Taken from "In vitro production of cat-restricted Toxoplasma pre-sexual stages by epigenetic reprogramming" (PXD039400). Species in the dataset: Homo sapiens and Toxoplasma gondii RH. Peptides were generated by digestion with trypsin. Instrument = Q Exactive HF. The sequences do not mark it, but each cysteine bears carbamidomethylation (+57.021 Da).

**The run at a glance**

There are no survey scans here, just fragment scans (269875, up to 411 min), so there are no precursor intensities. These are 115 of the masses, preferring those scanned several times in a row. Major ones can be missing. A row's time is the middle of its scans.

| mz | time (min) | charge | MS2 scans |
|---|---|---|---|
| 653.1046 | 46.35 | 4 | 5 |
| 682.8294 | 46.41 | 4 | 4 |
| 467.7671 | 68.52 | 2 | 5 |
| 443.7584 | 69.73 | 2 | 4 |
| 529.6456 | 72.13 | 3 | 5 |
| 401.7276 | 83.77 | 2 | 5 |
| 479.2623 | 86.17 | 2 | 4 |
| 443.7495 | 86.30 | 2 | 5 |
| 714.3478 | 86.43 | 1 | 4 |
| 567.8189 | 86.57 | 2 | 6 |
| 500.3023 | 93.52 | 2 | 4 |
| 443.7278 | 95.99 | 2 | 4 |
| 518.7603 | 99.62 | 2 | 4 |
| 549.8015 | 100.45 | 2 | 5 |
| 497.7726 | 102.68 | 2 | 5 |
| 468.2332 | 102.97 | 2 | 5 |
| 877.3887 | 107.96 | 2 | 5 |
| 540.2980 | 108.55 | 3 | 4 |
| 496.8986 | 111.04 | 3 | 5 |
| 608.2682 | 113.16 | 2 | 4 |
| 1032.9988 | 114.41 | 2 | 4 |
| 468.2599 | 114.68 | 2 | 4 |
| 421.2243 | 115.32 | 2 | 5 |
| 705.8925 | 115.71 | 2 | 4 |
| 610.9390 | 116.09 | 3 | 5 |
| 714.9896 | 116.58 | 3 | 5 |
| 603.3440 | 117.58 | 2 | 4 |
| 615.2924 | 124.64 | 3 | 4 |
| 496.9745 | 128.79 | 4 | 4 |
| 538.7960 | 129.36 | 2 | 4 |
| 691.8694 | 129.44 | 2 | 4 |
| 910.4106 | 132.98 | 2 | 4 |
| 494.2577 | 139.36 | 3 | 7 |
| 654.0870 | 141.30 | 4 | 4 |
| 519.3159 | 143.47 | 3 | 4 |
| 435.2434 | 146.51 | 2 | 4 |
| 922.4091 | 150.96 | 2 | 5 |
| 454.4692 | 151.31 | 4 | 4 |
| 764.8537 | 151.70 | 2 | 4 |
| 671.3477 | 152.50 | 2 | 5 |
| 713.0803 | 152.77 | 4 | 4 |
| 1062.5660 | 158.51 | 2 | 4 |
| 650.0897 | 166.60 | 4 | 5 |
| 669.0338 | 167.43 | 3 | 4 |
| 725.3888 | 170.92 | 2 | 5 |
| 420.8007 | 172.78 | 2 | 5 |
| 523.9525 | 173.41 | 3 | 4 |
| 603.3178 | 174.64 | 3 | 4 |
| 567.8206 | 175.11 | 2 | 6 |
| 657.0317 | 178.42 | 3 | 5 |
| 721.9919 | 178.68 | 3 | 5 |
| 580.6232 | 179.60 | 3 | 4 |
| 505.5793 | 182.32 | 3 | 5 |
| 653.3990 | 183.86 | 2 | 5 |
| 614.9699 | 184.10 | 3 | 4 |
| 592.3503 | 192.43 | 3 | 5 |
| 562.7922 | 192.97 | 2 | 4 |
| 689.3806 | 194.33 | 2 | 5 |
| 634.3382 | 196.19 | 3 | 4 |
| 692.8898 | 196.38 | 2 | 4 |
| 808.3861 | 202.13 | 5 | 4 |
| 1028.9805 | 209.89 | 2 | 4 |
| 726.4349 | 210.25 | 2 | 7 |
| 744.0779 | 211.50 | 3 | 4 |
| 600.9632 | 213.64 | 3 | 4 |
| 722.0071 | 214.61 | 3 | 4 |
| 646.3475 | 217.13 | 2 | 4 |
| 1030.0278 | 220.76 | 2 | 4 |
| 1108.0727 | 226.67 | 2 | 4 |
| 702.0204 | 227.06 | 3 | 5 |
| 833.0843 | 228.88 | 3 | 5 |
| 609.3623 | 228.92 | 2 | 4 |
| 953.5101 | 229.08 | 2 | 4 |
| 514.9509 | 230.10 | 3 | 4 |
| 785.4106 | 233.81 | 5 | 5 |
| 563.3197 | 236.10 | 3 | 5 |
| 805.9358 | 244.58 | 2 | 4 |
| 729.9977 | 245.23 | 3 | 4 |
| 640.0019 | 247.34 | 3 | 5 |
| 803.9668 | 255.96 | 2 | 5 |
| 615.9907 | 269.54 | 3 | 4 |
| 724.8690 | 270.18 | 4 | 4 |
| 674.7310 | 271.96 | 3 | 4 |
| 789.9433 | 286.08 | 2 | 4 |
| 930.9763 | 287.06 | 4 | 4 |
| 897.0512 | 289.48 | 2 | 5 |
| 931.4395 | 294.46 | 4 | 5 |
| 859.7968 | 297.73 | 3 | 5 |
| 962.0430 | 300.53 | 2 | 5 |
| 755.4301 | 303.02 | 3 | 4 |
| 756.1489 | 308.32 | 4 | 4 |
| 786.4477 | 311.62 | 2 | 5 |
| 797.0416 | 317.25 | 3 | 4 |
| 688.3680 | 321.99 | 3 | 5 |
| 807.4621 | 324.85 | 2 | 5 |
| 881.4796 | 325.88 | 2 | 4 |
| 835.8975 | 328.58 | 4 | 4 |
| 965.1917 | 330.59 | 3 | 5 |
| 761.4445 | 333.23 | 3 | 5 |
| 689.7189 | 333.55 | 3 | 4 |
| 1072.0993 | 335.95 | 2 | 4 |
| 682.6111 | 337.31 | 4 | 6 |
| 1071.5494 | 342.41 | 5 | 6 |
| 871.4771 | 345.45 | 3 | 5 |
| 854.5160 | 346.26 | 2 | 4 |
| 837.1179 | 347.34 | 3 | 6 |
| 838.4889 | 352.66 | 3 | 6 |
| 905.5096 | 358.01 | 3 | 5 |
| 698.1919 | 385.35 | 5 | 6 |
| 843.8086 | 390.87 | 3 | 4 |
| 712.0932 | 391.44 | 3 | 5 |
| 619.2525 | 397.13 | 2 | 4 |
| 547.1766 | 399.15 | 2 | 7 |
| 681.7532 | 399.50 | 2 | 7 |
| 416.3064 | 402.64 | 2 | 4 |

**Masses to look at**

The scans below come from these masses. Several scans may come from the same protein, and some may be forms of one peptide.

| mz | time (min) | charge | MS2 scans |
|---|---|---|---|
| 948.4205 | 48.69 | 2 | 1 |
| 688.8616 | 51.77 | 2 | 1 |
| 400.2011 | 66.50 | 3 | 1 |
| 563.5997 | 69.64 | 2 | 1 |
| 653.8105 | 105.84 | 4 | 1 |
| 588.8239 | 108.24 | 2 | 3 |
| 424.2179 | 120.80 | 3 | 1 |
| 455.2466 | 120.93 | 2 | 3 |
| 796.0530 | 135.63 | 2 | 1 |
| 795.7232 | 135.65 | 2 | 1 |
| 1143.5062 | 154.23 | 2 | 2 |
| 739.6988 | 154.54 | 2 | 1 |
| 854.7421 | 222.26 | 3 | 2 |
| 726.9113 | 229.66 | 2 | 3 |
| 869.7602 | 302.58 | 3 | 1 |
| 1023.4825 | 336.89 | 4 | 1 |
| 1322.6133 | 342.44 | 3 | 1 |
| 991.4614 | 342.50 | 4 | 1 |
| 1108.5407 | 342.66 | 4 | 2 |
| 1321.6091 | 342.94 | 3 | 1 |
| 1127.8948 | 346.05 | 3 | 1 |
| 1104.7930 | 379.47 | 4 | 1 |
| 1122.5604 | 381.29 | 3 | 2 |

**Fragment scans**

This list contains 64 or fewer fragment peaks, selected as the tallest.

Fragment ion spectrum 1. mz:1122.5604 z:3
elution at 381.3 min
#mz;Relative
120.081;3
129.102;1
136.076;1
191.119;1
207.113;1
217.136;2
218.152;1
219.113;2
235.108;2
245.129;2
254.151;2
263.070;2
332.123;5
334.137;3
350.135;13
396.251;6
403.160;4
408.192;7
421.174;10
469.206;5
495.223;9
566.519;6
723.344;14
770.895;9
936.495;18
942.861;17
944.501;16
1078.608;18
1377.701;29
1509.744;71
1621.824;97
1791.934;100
Top hit: FSDFAPFYSVENAVGIIMGTGNVGSYLRPEK
Confidence: tentative, 60%
Could also be: anything else - tentative, 40%
Peak assignments: 1377.701 y13 | 1621.824 y15 | 1791.934 y17 | 235.108 b2 | 350.135 b3 | 129.102 y1-H2O | 332.123 b3-H2O | 207.113 a2 | 191.119 internal FA-CO | 219.113 internal FA | 245.129 internal PF | 334.137 internal DFA | 408.192 internal PFY | 495.223 internal PFYS | 120.081 imm. F | 136.076 imm. Y

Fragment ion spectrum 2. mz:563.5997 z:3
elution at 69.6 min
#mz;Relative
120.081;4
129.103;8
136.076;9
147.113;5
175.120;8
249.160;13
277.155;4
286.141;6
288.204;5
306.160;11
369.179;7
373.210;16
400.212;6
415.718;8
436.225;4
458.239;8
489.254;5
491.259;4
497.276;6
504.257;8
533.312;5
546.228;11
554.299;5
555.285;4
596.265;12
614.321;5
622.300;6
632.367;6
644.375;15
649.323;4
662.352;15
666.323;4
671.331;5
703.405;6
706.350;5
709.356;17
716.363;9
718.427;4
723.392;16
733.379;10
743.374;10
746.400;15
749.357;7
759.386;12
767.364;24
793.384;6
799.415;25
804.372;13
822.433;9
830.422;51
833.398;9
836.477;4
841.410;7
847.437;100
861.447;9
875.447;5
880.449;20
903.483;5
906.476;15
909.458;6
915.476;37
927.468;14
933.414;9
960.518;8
Top hit: KVPGDVCEGGWMPEK
Confidence: fairly confident, 90%
Could also be: n/a
Peak assignments: 147.113 y1 | 373.210 y3 | 504.257 y4 | 804.372 y7 | 933.414 y8 | 497.276 b5 | 129.103 y1-H2O

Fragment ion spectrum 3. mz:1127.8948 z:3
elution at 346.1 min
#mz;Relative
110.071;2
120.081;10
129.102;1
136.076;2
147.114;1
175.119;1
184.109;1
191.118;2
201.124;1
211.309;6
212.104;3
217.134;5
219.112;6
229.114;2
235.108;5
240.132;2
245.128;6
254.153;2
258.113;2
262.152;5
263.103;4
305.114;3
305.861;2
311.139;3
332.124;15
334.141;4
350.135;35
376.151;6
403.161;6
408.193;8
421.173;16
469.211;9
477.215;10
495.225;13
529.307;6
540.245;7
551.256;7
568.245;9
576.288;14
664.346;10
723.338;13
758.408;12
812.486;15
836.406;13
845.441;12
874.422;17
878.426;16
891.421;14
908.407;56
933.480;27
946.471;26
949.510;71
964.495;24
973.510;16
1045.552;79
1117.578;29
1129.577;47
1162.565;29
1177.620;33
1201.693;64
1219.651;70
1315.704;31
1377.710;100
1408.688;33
Top hit: FSDFAPFYSVENAVGIIM[Oxidation]GTGNVGSYLRPEK
Confidence: leaning, 80%
Could also be: FSDAFPFYSVENAVGIIM[Oxidation]GTGNVGSYLRPEK - doubtful, 5%; anything else - doubtful, 15%
Two adjacent residues could be the other way round.
Peak assignments under the best match: 147.114 y1 | 529.307 y4 | 949.510 y8 | 1219.651 y11 | 1377.710 y13 | 235.108 b2 | 350.135 b3 | 568.245 b5 | 129.102 y1-H2O | 332.124 b3-H2O | 540.245 a5 | 334.141 internal DFA | 408.193 internal PFY | 421.173 internal SDFA | 495.225 internal PFYS | 723.338 internal PFYSVE | 120.081 imm. F | 136.076 imm. Y

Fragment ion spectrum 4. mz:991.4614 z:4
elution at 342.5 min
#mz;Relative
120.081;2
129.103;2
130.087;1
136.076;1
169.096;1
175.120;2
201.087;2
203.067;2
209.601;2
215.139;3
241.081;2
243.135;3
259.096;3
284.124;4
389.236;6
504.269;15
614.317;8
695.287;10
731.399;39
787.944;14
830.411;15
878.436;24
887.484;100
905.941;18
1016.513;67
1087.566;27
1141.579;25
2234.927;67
Top hit: DSVDSSASVDGGQQGDLEKLEEEIEEEAEGVQVDLEK
Confidence: tentative, 60%
Could also be: anything else - tentative, 40%
Peak assignments: 389.236 y3 | 504.269 y4 | 731.399 y6 | 887.484 y8 | 1016.513 y9 | 1087.566 y10 | 203.067 b2 | 129.103 y1-H2O | 130.087 y1-NH3 | 284.124 b3-H2O | 201.087 internal EA | 215.139 internal LE-CO | 243.135 internal LE

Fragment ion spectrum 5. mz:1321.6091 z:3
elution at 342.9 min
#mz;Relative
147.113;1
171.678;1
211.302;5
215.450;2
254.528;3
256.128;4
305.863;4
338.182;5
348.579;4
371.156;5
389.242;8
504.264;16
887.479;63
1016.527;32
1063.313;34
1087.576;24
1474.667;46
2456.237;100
Top hit: DSVDSSASVDGGQQGDLEKLEEEIEEEAEGVQVDLEK
Confidence: tentative, 60%
Could also be: anything else - tentative, 40%
Peak assignments: 147.113 y1 | 389.242 y3 | 504.264 y4 | 887.479 y8 | 1016.527 y9 | 1087.576 y10 | 1474.667 y13

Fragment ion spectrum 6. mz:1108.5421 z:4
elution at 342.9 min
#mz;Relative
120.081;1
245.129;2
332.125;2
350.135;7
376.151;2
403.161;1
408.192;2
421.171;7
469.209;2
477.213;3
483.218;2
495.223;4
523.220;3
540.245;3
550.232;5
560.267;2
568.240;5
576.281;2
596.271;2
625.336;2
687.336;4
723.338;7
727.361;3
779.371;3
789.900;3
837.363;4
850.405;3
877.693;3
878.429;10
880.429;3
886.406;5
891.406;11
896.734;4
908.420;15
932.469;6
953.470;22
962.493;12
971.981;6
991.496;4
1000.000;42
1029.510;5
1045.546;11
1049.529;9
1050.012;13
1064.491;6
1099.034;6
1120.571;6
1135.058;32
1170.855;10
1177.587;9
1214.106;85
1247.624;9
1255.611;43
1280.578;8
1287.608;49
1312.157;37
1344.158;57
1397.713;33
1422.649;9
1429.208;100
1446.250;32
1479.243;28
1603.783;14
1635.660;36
Top hit: FSDFAPFYSVENAVGIIM[Oxidation]GTGNVGSYLRPEKDEANTYLSR
Confidence: fairly confident, 85%
Could also be: anything else - doubtful, 15%
Peak assignments: 953.470 y8 | 789.900 y13^2 | 1000.000 y17^2 | 1049.529 y18^2 | 1135.058 y20^2 | 1214.106 y22^2 | 1287.608 y23^2 | 1344.158 y24^2 | 1429.208 y26^2 | 1050.012 y38^4 | 350.135 b3 | 568.240 b5 | 245.129 y2-NH3 | 962.493 y16-H2O^2 | 991.496 y17-NH3^2 | 1255.611 y23-CH4SO^2 | 1312.157 y24-CH4SO^2 | 332.125 b3-H2O | 550.232 b5-H2O | 540.245 a5 | 408.192 internal PFY | 421.171 internal SDFA | 495.223 internal PFYS | 723.338 internal PFYSVE | 120.081 imm. F

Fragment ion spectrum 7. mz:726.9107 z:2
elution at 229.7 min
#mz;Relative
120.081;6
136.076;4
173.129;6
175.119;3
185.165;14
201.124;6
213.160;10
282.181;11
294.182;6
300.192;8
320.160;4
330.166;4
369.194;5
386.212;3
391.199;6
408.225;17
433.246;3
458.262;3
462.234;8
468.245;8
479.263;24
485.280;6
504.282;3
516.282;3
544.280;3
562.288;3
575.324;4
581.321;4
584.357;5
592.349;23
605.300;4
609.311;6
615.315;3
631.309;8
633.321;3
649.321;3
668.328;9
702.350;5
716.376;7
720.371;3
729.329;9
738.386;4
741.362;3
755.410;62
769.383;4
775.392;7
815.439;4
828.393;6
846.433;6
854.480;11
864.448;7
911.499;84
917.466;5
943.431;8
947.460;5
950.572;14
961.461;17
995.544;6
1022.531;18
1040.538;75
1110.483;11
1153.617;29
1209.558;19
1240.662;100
Top hit: VLSLEGVYLANFK
Confidence: confident, 99%
Could also be: n/a
Peak assignments: 294.182 y2 | 408.225 y3 | 479.263 y4 | 592.349 y5 | 755.410 y6 | 854.480 y7 | 911.499 y8 | 1040.538 y9 | 1153.617 y10 | 1240.662 y11 | 213.160 b2 | 300.192 b3 | 391.199 y3-NH3 | 462.234 y4-NH3 | 575.324 y5-NH3 | 738.386 y6-NH3 | 1022.531 y9-H2O | 282.181 b3-H2O | 185.165 a2 | 173.129 internal LS-CO | 201.124 internal LS | 320.160 internal GVY | 330.166 internal SLE | 433.246 internal GVYL | 120.081 imm. F | 136.076 imm. Y

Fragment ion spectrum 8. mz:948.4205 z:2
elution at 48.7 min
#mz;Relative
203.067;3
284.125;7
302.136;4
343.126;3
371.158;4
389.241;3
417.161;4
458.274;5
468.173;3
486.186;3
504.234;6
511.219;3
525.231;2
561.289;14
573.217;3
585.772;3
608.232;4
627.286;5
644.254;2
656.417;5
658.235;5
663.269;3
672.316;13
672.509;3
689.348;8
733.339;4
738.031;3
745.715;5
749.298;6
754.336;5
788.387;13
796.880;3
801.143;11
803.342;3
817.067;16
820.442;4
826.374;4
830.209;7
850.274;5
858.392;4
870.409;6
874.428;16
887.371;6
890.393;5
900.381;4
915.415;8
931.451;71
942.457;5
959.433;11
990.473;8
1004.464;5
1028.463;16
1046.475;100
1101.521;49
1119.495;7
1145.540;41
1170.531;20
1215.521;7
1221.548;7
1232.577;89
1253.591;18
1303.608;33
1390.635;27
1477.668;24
Top hit: DSVDSSASVDGGQQGDLEK at M+2
Confidence: confident, 99%
Could also be: n/a
Peak assignments: 389.241 y3 | 561.289 y5 | 689.348 y6 | 874.428 y8 | 931.451 y9 | 1046.475 y10 | 1145.540 y11 | 1232.577 y12 | 1303.608 y13 | 1390.635 y14 | 1477.668 y15 | 203.067 b2 | 302.136 b3 | 417.161 b4 | 749.298 b8 | 672.316 y6-NH3 | 1028.463 y10-H2O | 284.125 b3-H2O | 486.186 b5-H2O | 573.217 b6-H2O | 644.254 b7-H2O

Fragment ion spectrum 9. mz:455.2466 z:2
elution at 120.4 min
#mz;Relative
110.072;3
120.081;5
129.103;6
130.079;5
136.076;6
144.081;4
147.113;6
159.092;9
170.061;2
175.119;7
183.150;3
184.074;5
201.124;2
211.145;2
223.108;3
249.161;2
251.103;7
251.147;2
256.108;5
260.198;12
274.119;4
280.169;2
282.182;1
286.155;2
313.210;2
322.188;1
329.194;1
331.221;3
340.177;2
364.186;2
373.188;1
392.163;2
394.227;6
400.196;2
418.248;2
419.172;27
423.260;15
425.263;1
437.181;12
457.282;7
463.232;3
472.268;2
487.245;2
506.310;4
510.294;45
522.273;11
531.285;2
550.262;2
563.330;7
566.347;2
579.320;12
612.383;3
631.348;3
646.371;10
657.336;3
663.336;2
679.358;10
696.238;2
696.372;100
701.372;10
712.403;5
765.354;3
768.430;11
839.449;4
Top hit: GGVWSYLK
Confidence: confident, 99%
Could also be: n/a
Peak assignments: 147.113 y1 | 260.198 y2 | 423.260 y3 | 510.294 y4 | 696.372 y5 | 400.196 b4 | 129.103 y1-H2O | 340.177 y5-NH3^2 | 223.108 internal SY-CO | 251.103 internal SY | 256.108 internal WS-H2O | 274.119 internal WS | 286.155 internal VW | 364.186 internal SYL | 373.188 internal VWS | 419.172 internal WSY-H2O | 437.181 internal WSY | 136.076 imm. Y | 159.092 imm. W

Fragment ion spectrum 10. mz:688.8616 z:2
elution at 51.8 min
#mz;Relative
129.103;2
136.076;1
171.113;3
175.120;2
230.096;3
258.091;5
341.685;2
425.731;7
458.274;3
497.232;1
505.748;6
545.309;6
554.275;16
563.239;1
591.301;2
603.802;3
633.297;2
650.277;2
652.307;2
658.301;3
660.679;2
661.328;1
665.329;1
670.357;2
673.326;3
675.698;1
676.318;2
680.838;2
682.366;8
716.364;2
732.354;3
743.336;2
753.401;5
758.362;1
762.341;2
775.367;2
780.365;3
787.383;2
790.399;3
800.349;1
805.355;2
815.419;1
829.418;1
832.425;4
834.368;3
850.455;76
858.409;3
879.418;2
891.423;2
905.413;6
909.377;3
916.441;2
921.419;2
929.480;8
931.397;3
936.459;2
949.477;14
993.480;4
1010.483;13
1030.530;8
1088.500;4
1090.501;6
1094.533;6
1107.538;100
Top hit: VAVPCPAHSPVSR
Confidence: confident, 99%
Could also be: n/a
Peak assignments: 175.120 y1 | 458.274 y4 | 545.309 y5 | 682.366 y6 | 341.685 y6^2 | 753.401 y7 | 850.455 y8 | 425.731 y8^2 | 1010.483 y9 | 505.748 y9^2 | 1107.538 y10 | 554.275 y10^2 | 603.802 y11^2 | 171.113 b2 | 832.425 b8 | 497.232 y9-NH3^2 | 230.096 internal PC-CO | 258.091 internal PC | 563.239 internal PCPAH | 650.277 internal PCPAHS

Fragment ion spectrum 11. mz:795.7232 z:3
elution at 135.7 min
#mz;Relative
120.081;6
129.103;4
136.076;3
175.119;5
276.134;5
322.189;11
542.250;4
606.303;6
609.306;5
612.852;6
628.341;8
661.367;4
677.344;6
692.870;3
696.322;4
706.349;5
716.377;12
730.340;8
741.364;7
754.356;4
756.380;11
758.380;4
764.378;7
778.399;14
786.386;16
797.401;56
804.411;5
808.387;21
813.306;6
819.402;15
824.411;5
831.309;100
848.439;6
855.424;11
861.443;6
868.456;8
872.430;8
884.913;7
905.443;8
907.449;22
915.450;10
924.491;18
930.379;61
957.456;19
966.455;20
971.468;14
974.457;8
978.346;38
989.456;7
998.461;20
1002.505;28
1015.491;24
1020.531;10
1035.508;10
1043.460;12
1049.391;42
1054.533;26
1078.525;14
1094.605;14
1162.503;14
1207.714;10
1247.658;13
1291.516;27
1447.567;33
Top hit: GAFIYEM[Oxidation]GDHGGLLVMADDTKK at M+1
Confidence: fairly confident, 90%
Could also be: n/a
Peak assignments: 606.303 y5 | 677.344 y6 | 808.387 y7 | 907.449 y8 | 1020.531 y9 | 1247.658 y12 | 692.870 y13^2 | 998.461 y18^2 | 276.134 b3 | 129.103 y1-H2O | 741.364 y14-H2O^2 | 966.455 y18-CH4SO^2 | 989.456 y18-H2O^2 | 730.340 b14-H2O^2 | 120.081 imm. F | 136.076 imm. Y

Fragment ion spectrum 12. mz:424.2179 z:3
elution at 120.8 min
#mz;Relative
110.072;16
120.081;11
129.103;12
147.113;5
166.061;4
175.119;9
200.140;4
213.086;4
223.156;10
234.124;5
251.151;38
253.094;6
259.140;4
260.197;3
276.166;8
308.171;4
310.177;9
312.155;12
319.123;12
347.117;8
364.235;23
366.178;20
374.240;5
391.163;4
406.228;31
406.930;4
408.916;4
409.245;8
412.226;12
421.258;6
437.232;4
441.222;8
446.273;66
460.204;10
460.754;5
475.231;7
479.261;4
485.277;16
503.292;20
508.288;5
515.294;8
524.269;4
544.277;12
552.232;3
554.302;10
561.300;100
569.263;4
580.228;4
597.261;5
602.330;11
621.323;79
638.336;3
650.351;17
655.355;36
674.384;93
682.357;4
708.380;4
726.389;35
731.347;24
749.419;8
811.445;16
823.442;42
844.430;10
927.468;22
Top hit: CWLHLN[Deamidated]GITR
Confidence: confident, 99%
Could also be: n/a
Peak assignments: 175.119 y1 | 276.166 y2 | 446.273 y4 | 561.300 y5 | 674.384 y6 | 811.445 y7 | 406.228 y7^2 | 347.117 b2 | 460.204 b3 | 597.261 b4 | 259.140 y2-NH3 | 544.277 y5-NH3 | 319.123 a2 | 569.263 a4 | 364.235 internal LHL | 366.178 internal HLN[Deamidated] | 437.232 internal WLH | 479.261 internal LHLN[Deamidated] | 110.072 imm. H

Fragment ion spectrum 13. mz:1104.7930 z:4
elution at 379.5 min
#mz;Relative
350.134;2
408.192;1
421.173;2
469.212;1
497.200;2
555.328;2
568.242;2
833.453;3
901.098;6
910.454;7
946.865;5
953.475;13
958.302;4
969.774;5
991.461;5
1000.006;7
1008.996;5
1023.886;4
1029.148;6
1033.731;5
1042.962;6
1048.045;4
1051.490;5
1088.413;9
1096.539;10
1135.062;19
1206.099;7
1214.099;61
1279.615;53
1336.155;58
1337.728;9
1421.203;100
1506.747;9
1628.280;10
Top hit: FSDFAPFYSVENAVGIIMGTGNVGSYLRPEKDEANTYLSR at M+1
Confidence: leaning, 80%
Could also be: FSDFAPFYSVEN[Deamidated]AVGIIMGTGNVGSYLRPEKDEANTYLSR - doubtful, 10%
Deamidation and a 13C precursor both add about 1 Da.
Peak assignments under the best match: 953.475 y8 | 1000.006 y17^2 | 1135.062 y20^2 | 1214.099 y22^2 | 1279.615 y23^2 | 1336.155 y24^2 | 1421.203 y26^2 | 350.134 b3 | 497.200 b4 | 568.242 b5 | 408.192 internal PFY | 421.173 internal SDFA

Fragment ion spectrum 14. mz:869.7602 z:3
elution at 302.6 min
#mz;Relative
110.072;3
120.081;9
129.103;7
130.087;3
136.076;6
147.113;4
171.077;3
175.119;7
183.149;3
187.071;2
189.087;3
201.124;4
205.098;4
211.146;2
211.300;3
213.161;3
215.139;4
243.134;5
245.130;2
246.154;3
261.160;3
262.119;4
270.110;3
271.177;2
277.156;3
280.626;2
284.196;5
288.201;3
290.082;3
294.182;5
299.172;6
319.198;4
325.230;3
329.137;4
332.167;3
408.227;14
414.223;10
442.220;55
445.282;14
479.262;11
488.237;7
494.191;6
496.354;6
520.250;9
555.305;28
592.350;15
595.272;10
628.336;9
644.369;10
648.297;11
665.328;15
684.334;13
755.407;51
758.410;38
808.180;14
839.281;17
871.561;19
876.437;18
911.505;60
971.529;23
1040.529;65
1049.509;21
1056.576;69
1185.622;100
Relative to scan 7, the neutral mass is about 1154.45 Da heavier. Recurring here: that scan's y2, y3, y4, y5, y6, y8 and y9.
Top hit: TSTGECEFDKVLSLEGVYLANFK
Confidence: fairly confident, 90%
Could also be: n/a
Peak assignments: 147.113 y1 | 294.182 y2 | 408.227 y3 | 479.262 y4 | 592.350 y5 | 755.407 y6 | 911.505 y8 | 1040.529 y9 | 189.087 b2 | 129.103 y1-H2O | 130.087 y1-NH3 | 277.156 y2-NH3 | 171.077 b2-H2O | 299.172 internal LAN | 120.081 imm. F | 136.076 imm. Y

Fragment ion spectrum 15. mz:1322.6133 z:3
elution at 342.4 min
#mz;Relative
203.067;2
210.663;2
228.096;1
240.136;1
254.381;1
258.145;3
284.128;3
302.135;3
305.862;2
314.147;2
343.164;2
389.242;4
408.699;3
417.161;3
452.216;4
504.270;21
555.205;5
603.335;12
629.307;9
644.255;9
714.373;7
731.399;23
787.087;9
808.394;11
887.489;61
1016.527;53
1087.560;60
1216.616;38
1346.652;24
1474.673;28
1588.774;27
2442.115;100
Top hit: DSVDSSASVDGGQQGDLEKLEEEIEEEAEGVQVDLEK at M+3
Confidence: fairly confident, 85%
Could also be: anything else - doubtful, 15%
Peak assignments: 389.242 y3 | 504.270 y4 | 603.335 y5 | 731.399 y6 | 887.489 y8 | 1016.527 y9 | 1087.560 y10 | 1216.616 y11 | 1474.673 y13 | 203.067 b2 | 302.135 b3 | 417.161 b4 | 258.145 y2-H2O | 714.373 y6-NH3 | 284.128 b3-H2O | 644.255 b7-H2O | 314.147 internal GQQ | 343.164 internal QVD

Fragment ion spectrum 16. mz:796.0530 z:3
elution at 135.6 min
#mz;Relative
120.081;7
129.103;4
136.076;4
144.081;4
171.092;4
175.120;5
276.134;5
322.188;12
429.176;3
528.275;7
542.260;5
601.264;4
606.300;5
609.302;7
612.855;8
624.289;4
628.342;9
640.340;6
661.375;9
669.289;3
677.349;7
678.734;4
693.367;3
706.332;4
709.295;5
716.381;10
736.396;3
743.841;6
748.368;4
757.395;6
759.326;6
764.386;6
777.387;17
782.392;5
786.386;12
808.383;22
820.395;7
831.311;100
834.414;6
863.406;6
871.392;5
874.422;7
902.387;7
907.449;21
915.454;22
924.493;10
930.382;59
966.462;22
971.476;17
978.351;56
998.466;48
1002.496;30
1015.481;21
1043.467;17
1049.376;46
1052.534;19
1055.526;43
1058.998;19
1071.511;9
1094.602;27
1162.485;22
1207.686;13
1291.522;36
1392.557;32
Top hit: GAFIYEM[Oxidation]GDHGGLLVMADDTKK at M+2
Confidence: leaning, 70%
Could also be: anything else - doubtful, 30%
Peak assignments: 606.300 y5 | 677.349 y6 | 808.383 y7 | 907.449 y8 | 998.466 y18^2 | 276.134 b3 | 129.103 y1-H2O | 966.462 y18-CH4SO^2 | 120.081 imm. F | 136.076 imm. Y

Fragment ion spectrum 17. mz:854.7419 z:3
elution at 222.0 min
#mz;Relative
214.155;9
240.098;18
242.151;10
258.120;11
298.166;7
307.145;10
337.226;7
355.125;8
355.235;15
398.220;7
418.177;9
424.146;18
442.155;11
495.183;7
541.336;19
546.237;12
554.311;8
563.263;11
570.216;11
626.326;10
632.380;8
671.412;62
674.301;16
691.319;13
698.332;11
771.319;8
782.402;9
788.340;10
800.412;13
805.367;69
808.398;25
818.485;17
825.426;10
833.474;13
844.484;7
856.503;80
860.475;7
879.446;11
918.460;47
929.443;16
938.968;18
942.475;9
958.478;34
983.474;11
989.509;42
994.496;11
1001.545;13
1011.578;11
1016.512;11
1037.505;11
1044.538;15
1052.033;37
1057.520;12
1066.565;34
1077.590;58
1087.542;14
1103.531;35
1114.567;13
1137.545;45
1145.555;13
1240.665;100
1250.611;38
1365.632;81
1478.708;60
Top hit: EQDSAGVLFHLDFNALNQQQCK
Confidence: confident, 99%
Could also be: n/a
Peak assignments: 307.145 y2 | 563.263 y4 | 691.319 y5 | 805.367 y6 | 918.460 y7 | 1103.531 y9 | 1250.611 y10 | 1365.632 y11 | 1478.708 y12 | 808.398 y13^2 | 1016.512 y17^2 | 1052.033 y18^2 | 418.177 y3-NH3 | 546.237 y4-NH3 | 674.301 y5-NH3 | 788.340 y6-NH3 | 240.098 b2-H2O | 355.125 b3-H2O | 442.155 b4-H2O | 570.216 b6-H2O | 929.443 b9-H2O | 398.220 internal LFH
Further peaks fit a co-eluting peptide: QILLYSATFPLSVQK [z=2] - 242.151 b2 | 355.235 b3 | 671.412 y6 | 818.485 y7 | 1240.665 y11

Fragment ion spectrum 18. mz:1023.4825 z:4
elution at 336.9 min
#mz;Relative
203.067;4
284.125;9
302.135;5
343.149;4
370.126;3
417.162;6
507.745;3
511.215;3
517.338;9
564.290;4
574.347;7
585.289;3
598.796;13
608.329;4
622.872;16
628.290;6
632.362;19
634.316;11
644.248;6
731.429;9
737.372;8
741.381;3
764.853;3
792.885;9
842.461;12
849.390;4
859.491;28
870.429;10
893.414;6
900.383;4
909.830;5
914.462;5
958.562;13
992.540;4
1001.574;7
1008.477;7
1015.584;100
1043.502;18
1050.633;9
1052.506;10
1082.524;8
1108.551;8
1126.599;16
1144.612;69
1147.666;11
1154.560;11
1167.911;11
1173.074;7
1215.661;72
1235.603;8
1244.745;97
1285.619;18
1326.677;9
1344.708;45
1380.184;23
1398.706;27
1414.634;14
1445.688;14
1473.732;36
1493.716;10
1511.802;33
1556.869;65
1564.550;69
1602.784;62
Top hit: DSVDSSASVDGGQQGDLEKLEEEIEEEAEGVQVDLEKK
Confidence: fairly confident, 90%
Could also be: n/a
Peak assignments: 517.338 y4 | 632.362 y5 | 731.429 y6 | 859.491 y7 | 958.562 y8 | 1015.584 y9 | 1144.612 y10 | 1215.661 y11 | 608.329 y11^2 | 1344.708 y12 | 1473.732 y13 | 737.372 y13^2 | 1602.784 y14 | 1108.551 y19^2 | 1043.502 y28^3 | 203.067 b2 | 302.135 b3 | 417.162 b4 | 842.461 y7-NH3 | 1126.599 y10-H2O | 564.290 y10-NH3^2 | 1326.677 y12-H2O | 792.885 y14-H2O^2 | 914.462 y16-NH3^2 | 284.125 b3-H2O | 644.248 b7-H2O

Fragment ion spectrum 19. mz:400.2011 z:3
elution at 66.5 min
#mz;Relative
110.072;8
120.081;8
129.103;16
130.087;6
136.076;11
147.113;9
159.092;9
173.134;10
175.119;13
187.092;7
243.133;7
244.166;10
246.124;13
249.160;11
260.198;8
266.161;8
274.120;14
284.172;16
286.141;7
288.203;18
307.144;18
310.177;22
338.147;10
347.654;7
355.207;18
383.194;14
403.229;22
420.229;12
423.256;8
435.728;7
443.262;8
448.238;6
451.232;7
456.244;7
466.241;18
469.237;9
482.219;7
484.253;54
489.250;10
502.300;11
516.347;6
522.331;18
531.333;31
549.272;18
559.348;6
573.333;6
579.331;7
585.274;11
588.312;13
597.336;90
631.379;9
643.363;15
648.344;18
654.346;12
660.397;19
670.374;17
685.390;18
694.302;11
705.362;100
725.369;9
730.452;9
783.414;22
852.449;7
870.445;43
Top hit: DGGVSWIEAHK
Confidence: confident, 99%
Could also be: n/a
Peak assignments: 147.113 y1 | 284.172 y2 | 355.207 y3 | 484.253 y4 | 597.336 y5 | 783.414 y6 | 870.445 y7 | 435.728 y7^2 | 129.103 y1-H2O | 130.087 y1-NH3 | 266.161 y2-H2O | 466.241 y4-H2O | 579.331 y5-H2O | 338.147 internal EAH | 451.232 internal IEAH | 110.072 imm. H | 159.092 imm. W

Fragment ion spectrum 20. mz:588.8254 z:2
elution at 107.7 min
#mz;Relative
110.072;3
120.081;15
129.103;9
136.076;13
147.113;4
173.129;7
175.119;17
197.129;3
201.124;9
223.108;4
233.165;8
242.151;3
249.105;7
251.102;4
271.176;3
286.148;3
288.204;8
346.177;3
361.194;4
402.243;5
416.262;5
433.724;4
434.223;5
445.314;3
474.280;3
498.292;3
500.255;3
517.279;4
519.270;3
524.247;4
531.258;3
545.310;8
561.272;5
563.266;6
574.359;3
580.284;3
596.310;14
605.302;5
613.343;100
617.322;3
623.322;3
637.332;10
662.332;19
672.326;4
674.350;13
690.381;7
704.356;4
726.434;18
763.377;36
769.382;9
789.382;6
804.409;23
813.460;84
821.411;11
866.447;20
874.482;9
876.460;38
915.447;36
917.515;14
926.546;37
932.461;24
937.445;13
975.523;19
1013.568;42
Top hit: YSLSLPNNIR
Confidence: confident, 99%
Could also be: n/a
Peak assignments: 175.119 y1 | 288.204 y2 | 402.243 y3 | 613.343 y5 | 726.434 y6 | 813.460 y7 | 926.546 y8 | 1013.568 y9 | 251.102 b2 | 271.176 y2-NH3 | 596.310 y5-NH3 | 498.292 y9-H2O^2 | 346.177 b3-H2O | 223.108 a2 | 173.129 internal SL-CO | 201.124 internal SL | 136.076 imm. Y

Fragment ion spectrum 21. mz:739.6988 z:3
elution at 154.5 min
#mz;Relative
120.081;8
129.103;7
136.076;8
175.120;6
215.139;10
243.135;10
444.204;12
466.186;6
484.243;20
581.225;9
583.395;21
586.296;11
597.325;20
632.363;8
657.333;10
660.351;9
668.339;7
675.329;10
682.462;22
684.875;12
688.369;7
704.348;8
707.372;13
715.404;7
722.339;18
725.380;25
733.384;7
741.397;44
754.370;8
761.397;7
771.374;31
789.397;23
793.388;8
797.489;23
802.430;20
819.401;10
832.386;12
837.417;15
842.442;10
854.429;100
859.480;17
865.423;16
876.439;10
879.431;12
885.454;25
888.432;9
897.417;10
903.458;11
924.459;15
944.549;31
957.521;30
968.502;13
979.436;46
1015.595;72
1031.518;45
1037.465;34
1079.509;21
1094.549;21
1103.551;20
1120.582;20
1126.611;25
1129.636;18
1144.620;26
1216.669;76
Top hit: LEEEIEEEAEGVQVDLEKK at M+1
Confidence: leaning, 75%
Could also be: anything else - doubtful, 25%
Peak assignments: 632.363 y5 | 859.480 y7 | 1015.595 y9 | 1144.620 y10 | 243.135 b2 | 129.103 y1-H2O | 1126.611 y10-H2O | 793.388 y14-NH3^2 | 215.139 a2

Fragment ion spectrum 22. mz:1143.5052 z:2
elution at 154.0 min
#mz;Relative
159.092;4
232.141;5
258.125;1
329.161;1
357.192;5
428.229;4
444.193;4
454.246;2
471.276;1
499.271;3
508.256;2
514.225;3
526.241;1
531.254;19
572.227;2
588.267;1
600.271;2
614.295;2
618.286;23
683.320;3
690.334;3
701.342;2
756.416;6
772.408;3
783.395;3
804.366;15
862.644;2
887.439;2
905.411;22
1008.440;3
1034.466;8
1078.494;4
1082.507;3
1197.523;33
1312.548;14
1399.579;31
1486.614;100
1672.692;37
Top hit: GIWAADSVSSDYETWSPSDGR
Confidence: confident, 99%
Could also be: n/a
Peak assignments: 232.141 y2 | 531.254 y5 | 618.286 y6 | 804.366 y7 | 905.411 y8 | 1034.466 y9 | 1197.523 y10 | 1312.548 y11 | 1399.579 y12 | 1486.614 y13 | 357.192 b3 | 428.229 b4 | 499.271 b5 | 614.295 b6 | 329.161 y3-H2O | 514.225 y5-NH3 | 600.271 y6-H2O | 683.320 b7-H2O | 471.276 a5 | 258.125 internal WA | 444.193 internal WAAD | 159.092 imm. W

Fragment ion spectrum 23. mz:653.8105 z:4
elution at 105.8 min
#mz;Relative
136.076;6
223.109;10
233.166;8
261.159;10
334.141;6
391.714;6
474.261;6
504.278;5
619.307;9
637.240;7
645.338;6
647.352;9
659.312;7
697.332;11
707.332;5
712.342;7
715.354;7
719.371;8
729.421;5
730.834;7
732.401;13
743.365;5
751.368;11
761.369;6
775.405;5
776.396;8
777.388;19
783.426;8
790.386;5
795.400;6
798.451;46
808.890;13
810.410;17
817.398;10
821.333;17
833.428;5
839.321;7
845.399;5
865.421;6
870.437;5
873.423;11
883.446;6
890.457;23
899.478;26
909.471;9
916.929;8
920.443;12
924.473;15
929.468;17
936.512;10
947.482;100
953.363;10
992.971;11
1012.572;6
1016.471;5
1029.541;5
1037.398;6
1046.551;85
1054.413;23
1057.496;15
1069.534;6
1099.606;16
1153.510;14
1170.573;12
Top hit: SYTVLDTSEDAIM[Oxidation]LHVNHGHDNK
Confidence: fairly confident, 90%
Could also be: n/a
Peak assignments: 261.159 y2 | 707.332 y6 | 920.443 y8 | 1057.496 y9 | 1170.573 y10 | 659.312 y11^2 | 751.368 y13^2 | 808.890 y14^2 | 873.423 y15^2 | 916.929 y16^2 | 1016.471 y18-NH3^2 | 334.141 b3-H2O | 223.109 a2 | 136.076 imm. Y

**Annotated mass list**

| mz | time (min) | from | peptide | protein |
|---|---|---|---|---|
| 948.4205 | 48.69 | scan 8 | DSVDSSASVDGGQQGDLEK at M+2 | Sortilin (A0A125YTK3) |
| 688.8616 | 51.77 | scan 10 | VAVPCPAHSPVSR | Sortilin (A0A125YTK3) |
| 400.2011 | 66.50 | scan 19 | DGGVSWIEAHK | Sortilin (A0A125YTK3) |
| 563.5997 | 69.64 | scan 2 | KVPGDVCEGGWMPEK | Sortilin (A0A125YTK3) |
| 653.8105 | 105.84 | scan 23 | SYTVLDTSEDAIM[Oxidation]LHVNHGHDNK | Sortilin (A0A125YTK3) |
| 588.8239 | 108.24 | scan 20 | YSLSLPNNIR | Sortilin (A0A125YTK3) |
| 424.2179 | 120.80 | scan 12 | CWLHLN[Deamidated]GITR | Sortilin (A0A125YTK3) |
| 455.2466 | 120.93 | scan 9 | GGVWSYLK | Sortilin (A0A125YTK3) |
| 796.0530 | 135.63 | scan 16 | GAFIYEM[Oxidation]GDHGGLLVMADDTKK at M+2 (uncertain) | Sortilin (A0A125YTK3), if the peptide is right |
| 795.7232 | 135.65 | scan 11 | GAFIYEM[Oxidation]GDHGGLLVMADDTKK at M+1 | Sortilin (A0A125YTK3) |
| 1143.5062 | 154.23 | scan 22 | GIWAADSVSSDYETWSPSDGR | Sortilin (A0A125YTK3) |
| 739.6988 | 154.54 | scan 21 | LEEEIEEEAEGVQVDLEKK at M+1 (uncertain) | Sortilin (A0A125YTK3), if the peptide is right |
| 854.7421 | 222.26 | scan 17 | EQDSAGVLFHLDFNALNQQQCK | Sortilin (A0A125YTK3) |
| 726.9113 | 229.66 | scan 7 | VLSLEGVYLANFK | Sortilin (A0A125YTK3) |
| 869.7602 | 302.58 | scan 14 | TSTGECEFDKVLSLEGVYLANFK | Sortilin (A0A125YTK3) |
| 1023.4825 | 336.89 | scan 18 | DSVDSSASVDGGQQGDLEKLEEEIEEEAEGVQVDLEKK | Sortilin (A0A125YTK3) |
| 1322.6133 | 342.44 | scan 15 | DSVDSSASVDGGQQGDLEKLEEEIEEEAEGVQVDLEK at M+3 | Sortilin (A0A125YTK3) |
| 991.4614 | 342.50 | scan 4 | DSVDSSASVDGGQQGDLEKLEEEIEEEAEGVQVDLEK (uncertain) | Sortilin (A0A125YTK3), if the peptide is right |
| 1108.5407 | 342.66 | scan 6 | FSDFAPFYSVENAVGIIM[Oxidation]GTGNVGSYLRPEKDEANTYLSR | Sortilin (A0A125YTK3) |
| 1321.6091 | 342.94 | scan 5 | DSVDSSASVDGGQQGDLEKLEEEIEEEAEGVQVDLEK (uncertain) | Sortilin (A0A125YTK3), if the peptide is right |
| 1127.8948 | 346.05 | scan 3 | FSDFAPFYSVENAVGIIM[Oxidation]GTGNVGSYLRPEK (uncertain) | Sortilin (A0A125YTK3), if the peptide is right |
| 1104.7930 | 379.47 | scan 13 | FSDFAPFYSVENAVGIIMGTGNVGSYLRPEKDEANTYLSR at M+1 (uncertain) | Sortilin (A0A125YTK3) |
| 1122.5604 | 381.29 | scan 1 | FSDFAPFYSVENAVGIIMGTGNVGSYLRPEK (uncertain) | Sortilin (A0A125YTK3), if the peptide is right |

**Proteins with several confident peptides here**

- Scans 2, 6, 7, 8, 9, 10, 11, 12, 13, 14, 15, 17, 18, 19, 20, 22 and 23: 16 peptides of Sortilin (TGVEG_290160, A0A125YTK3, Toxoplasma gondii). These scans cover residues 398-420, 436-506, 529-536, 554-636, 683-725 and 829-856 of its 1033 residues. Scans 1, 3, 4, 5, 16 and 21 may belong here too.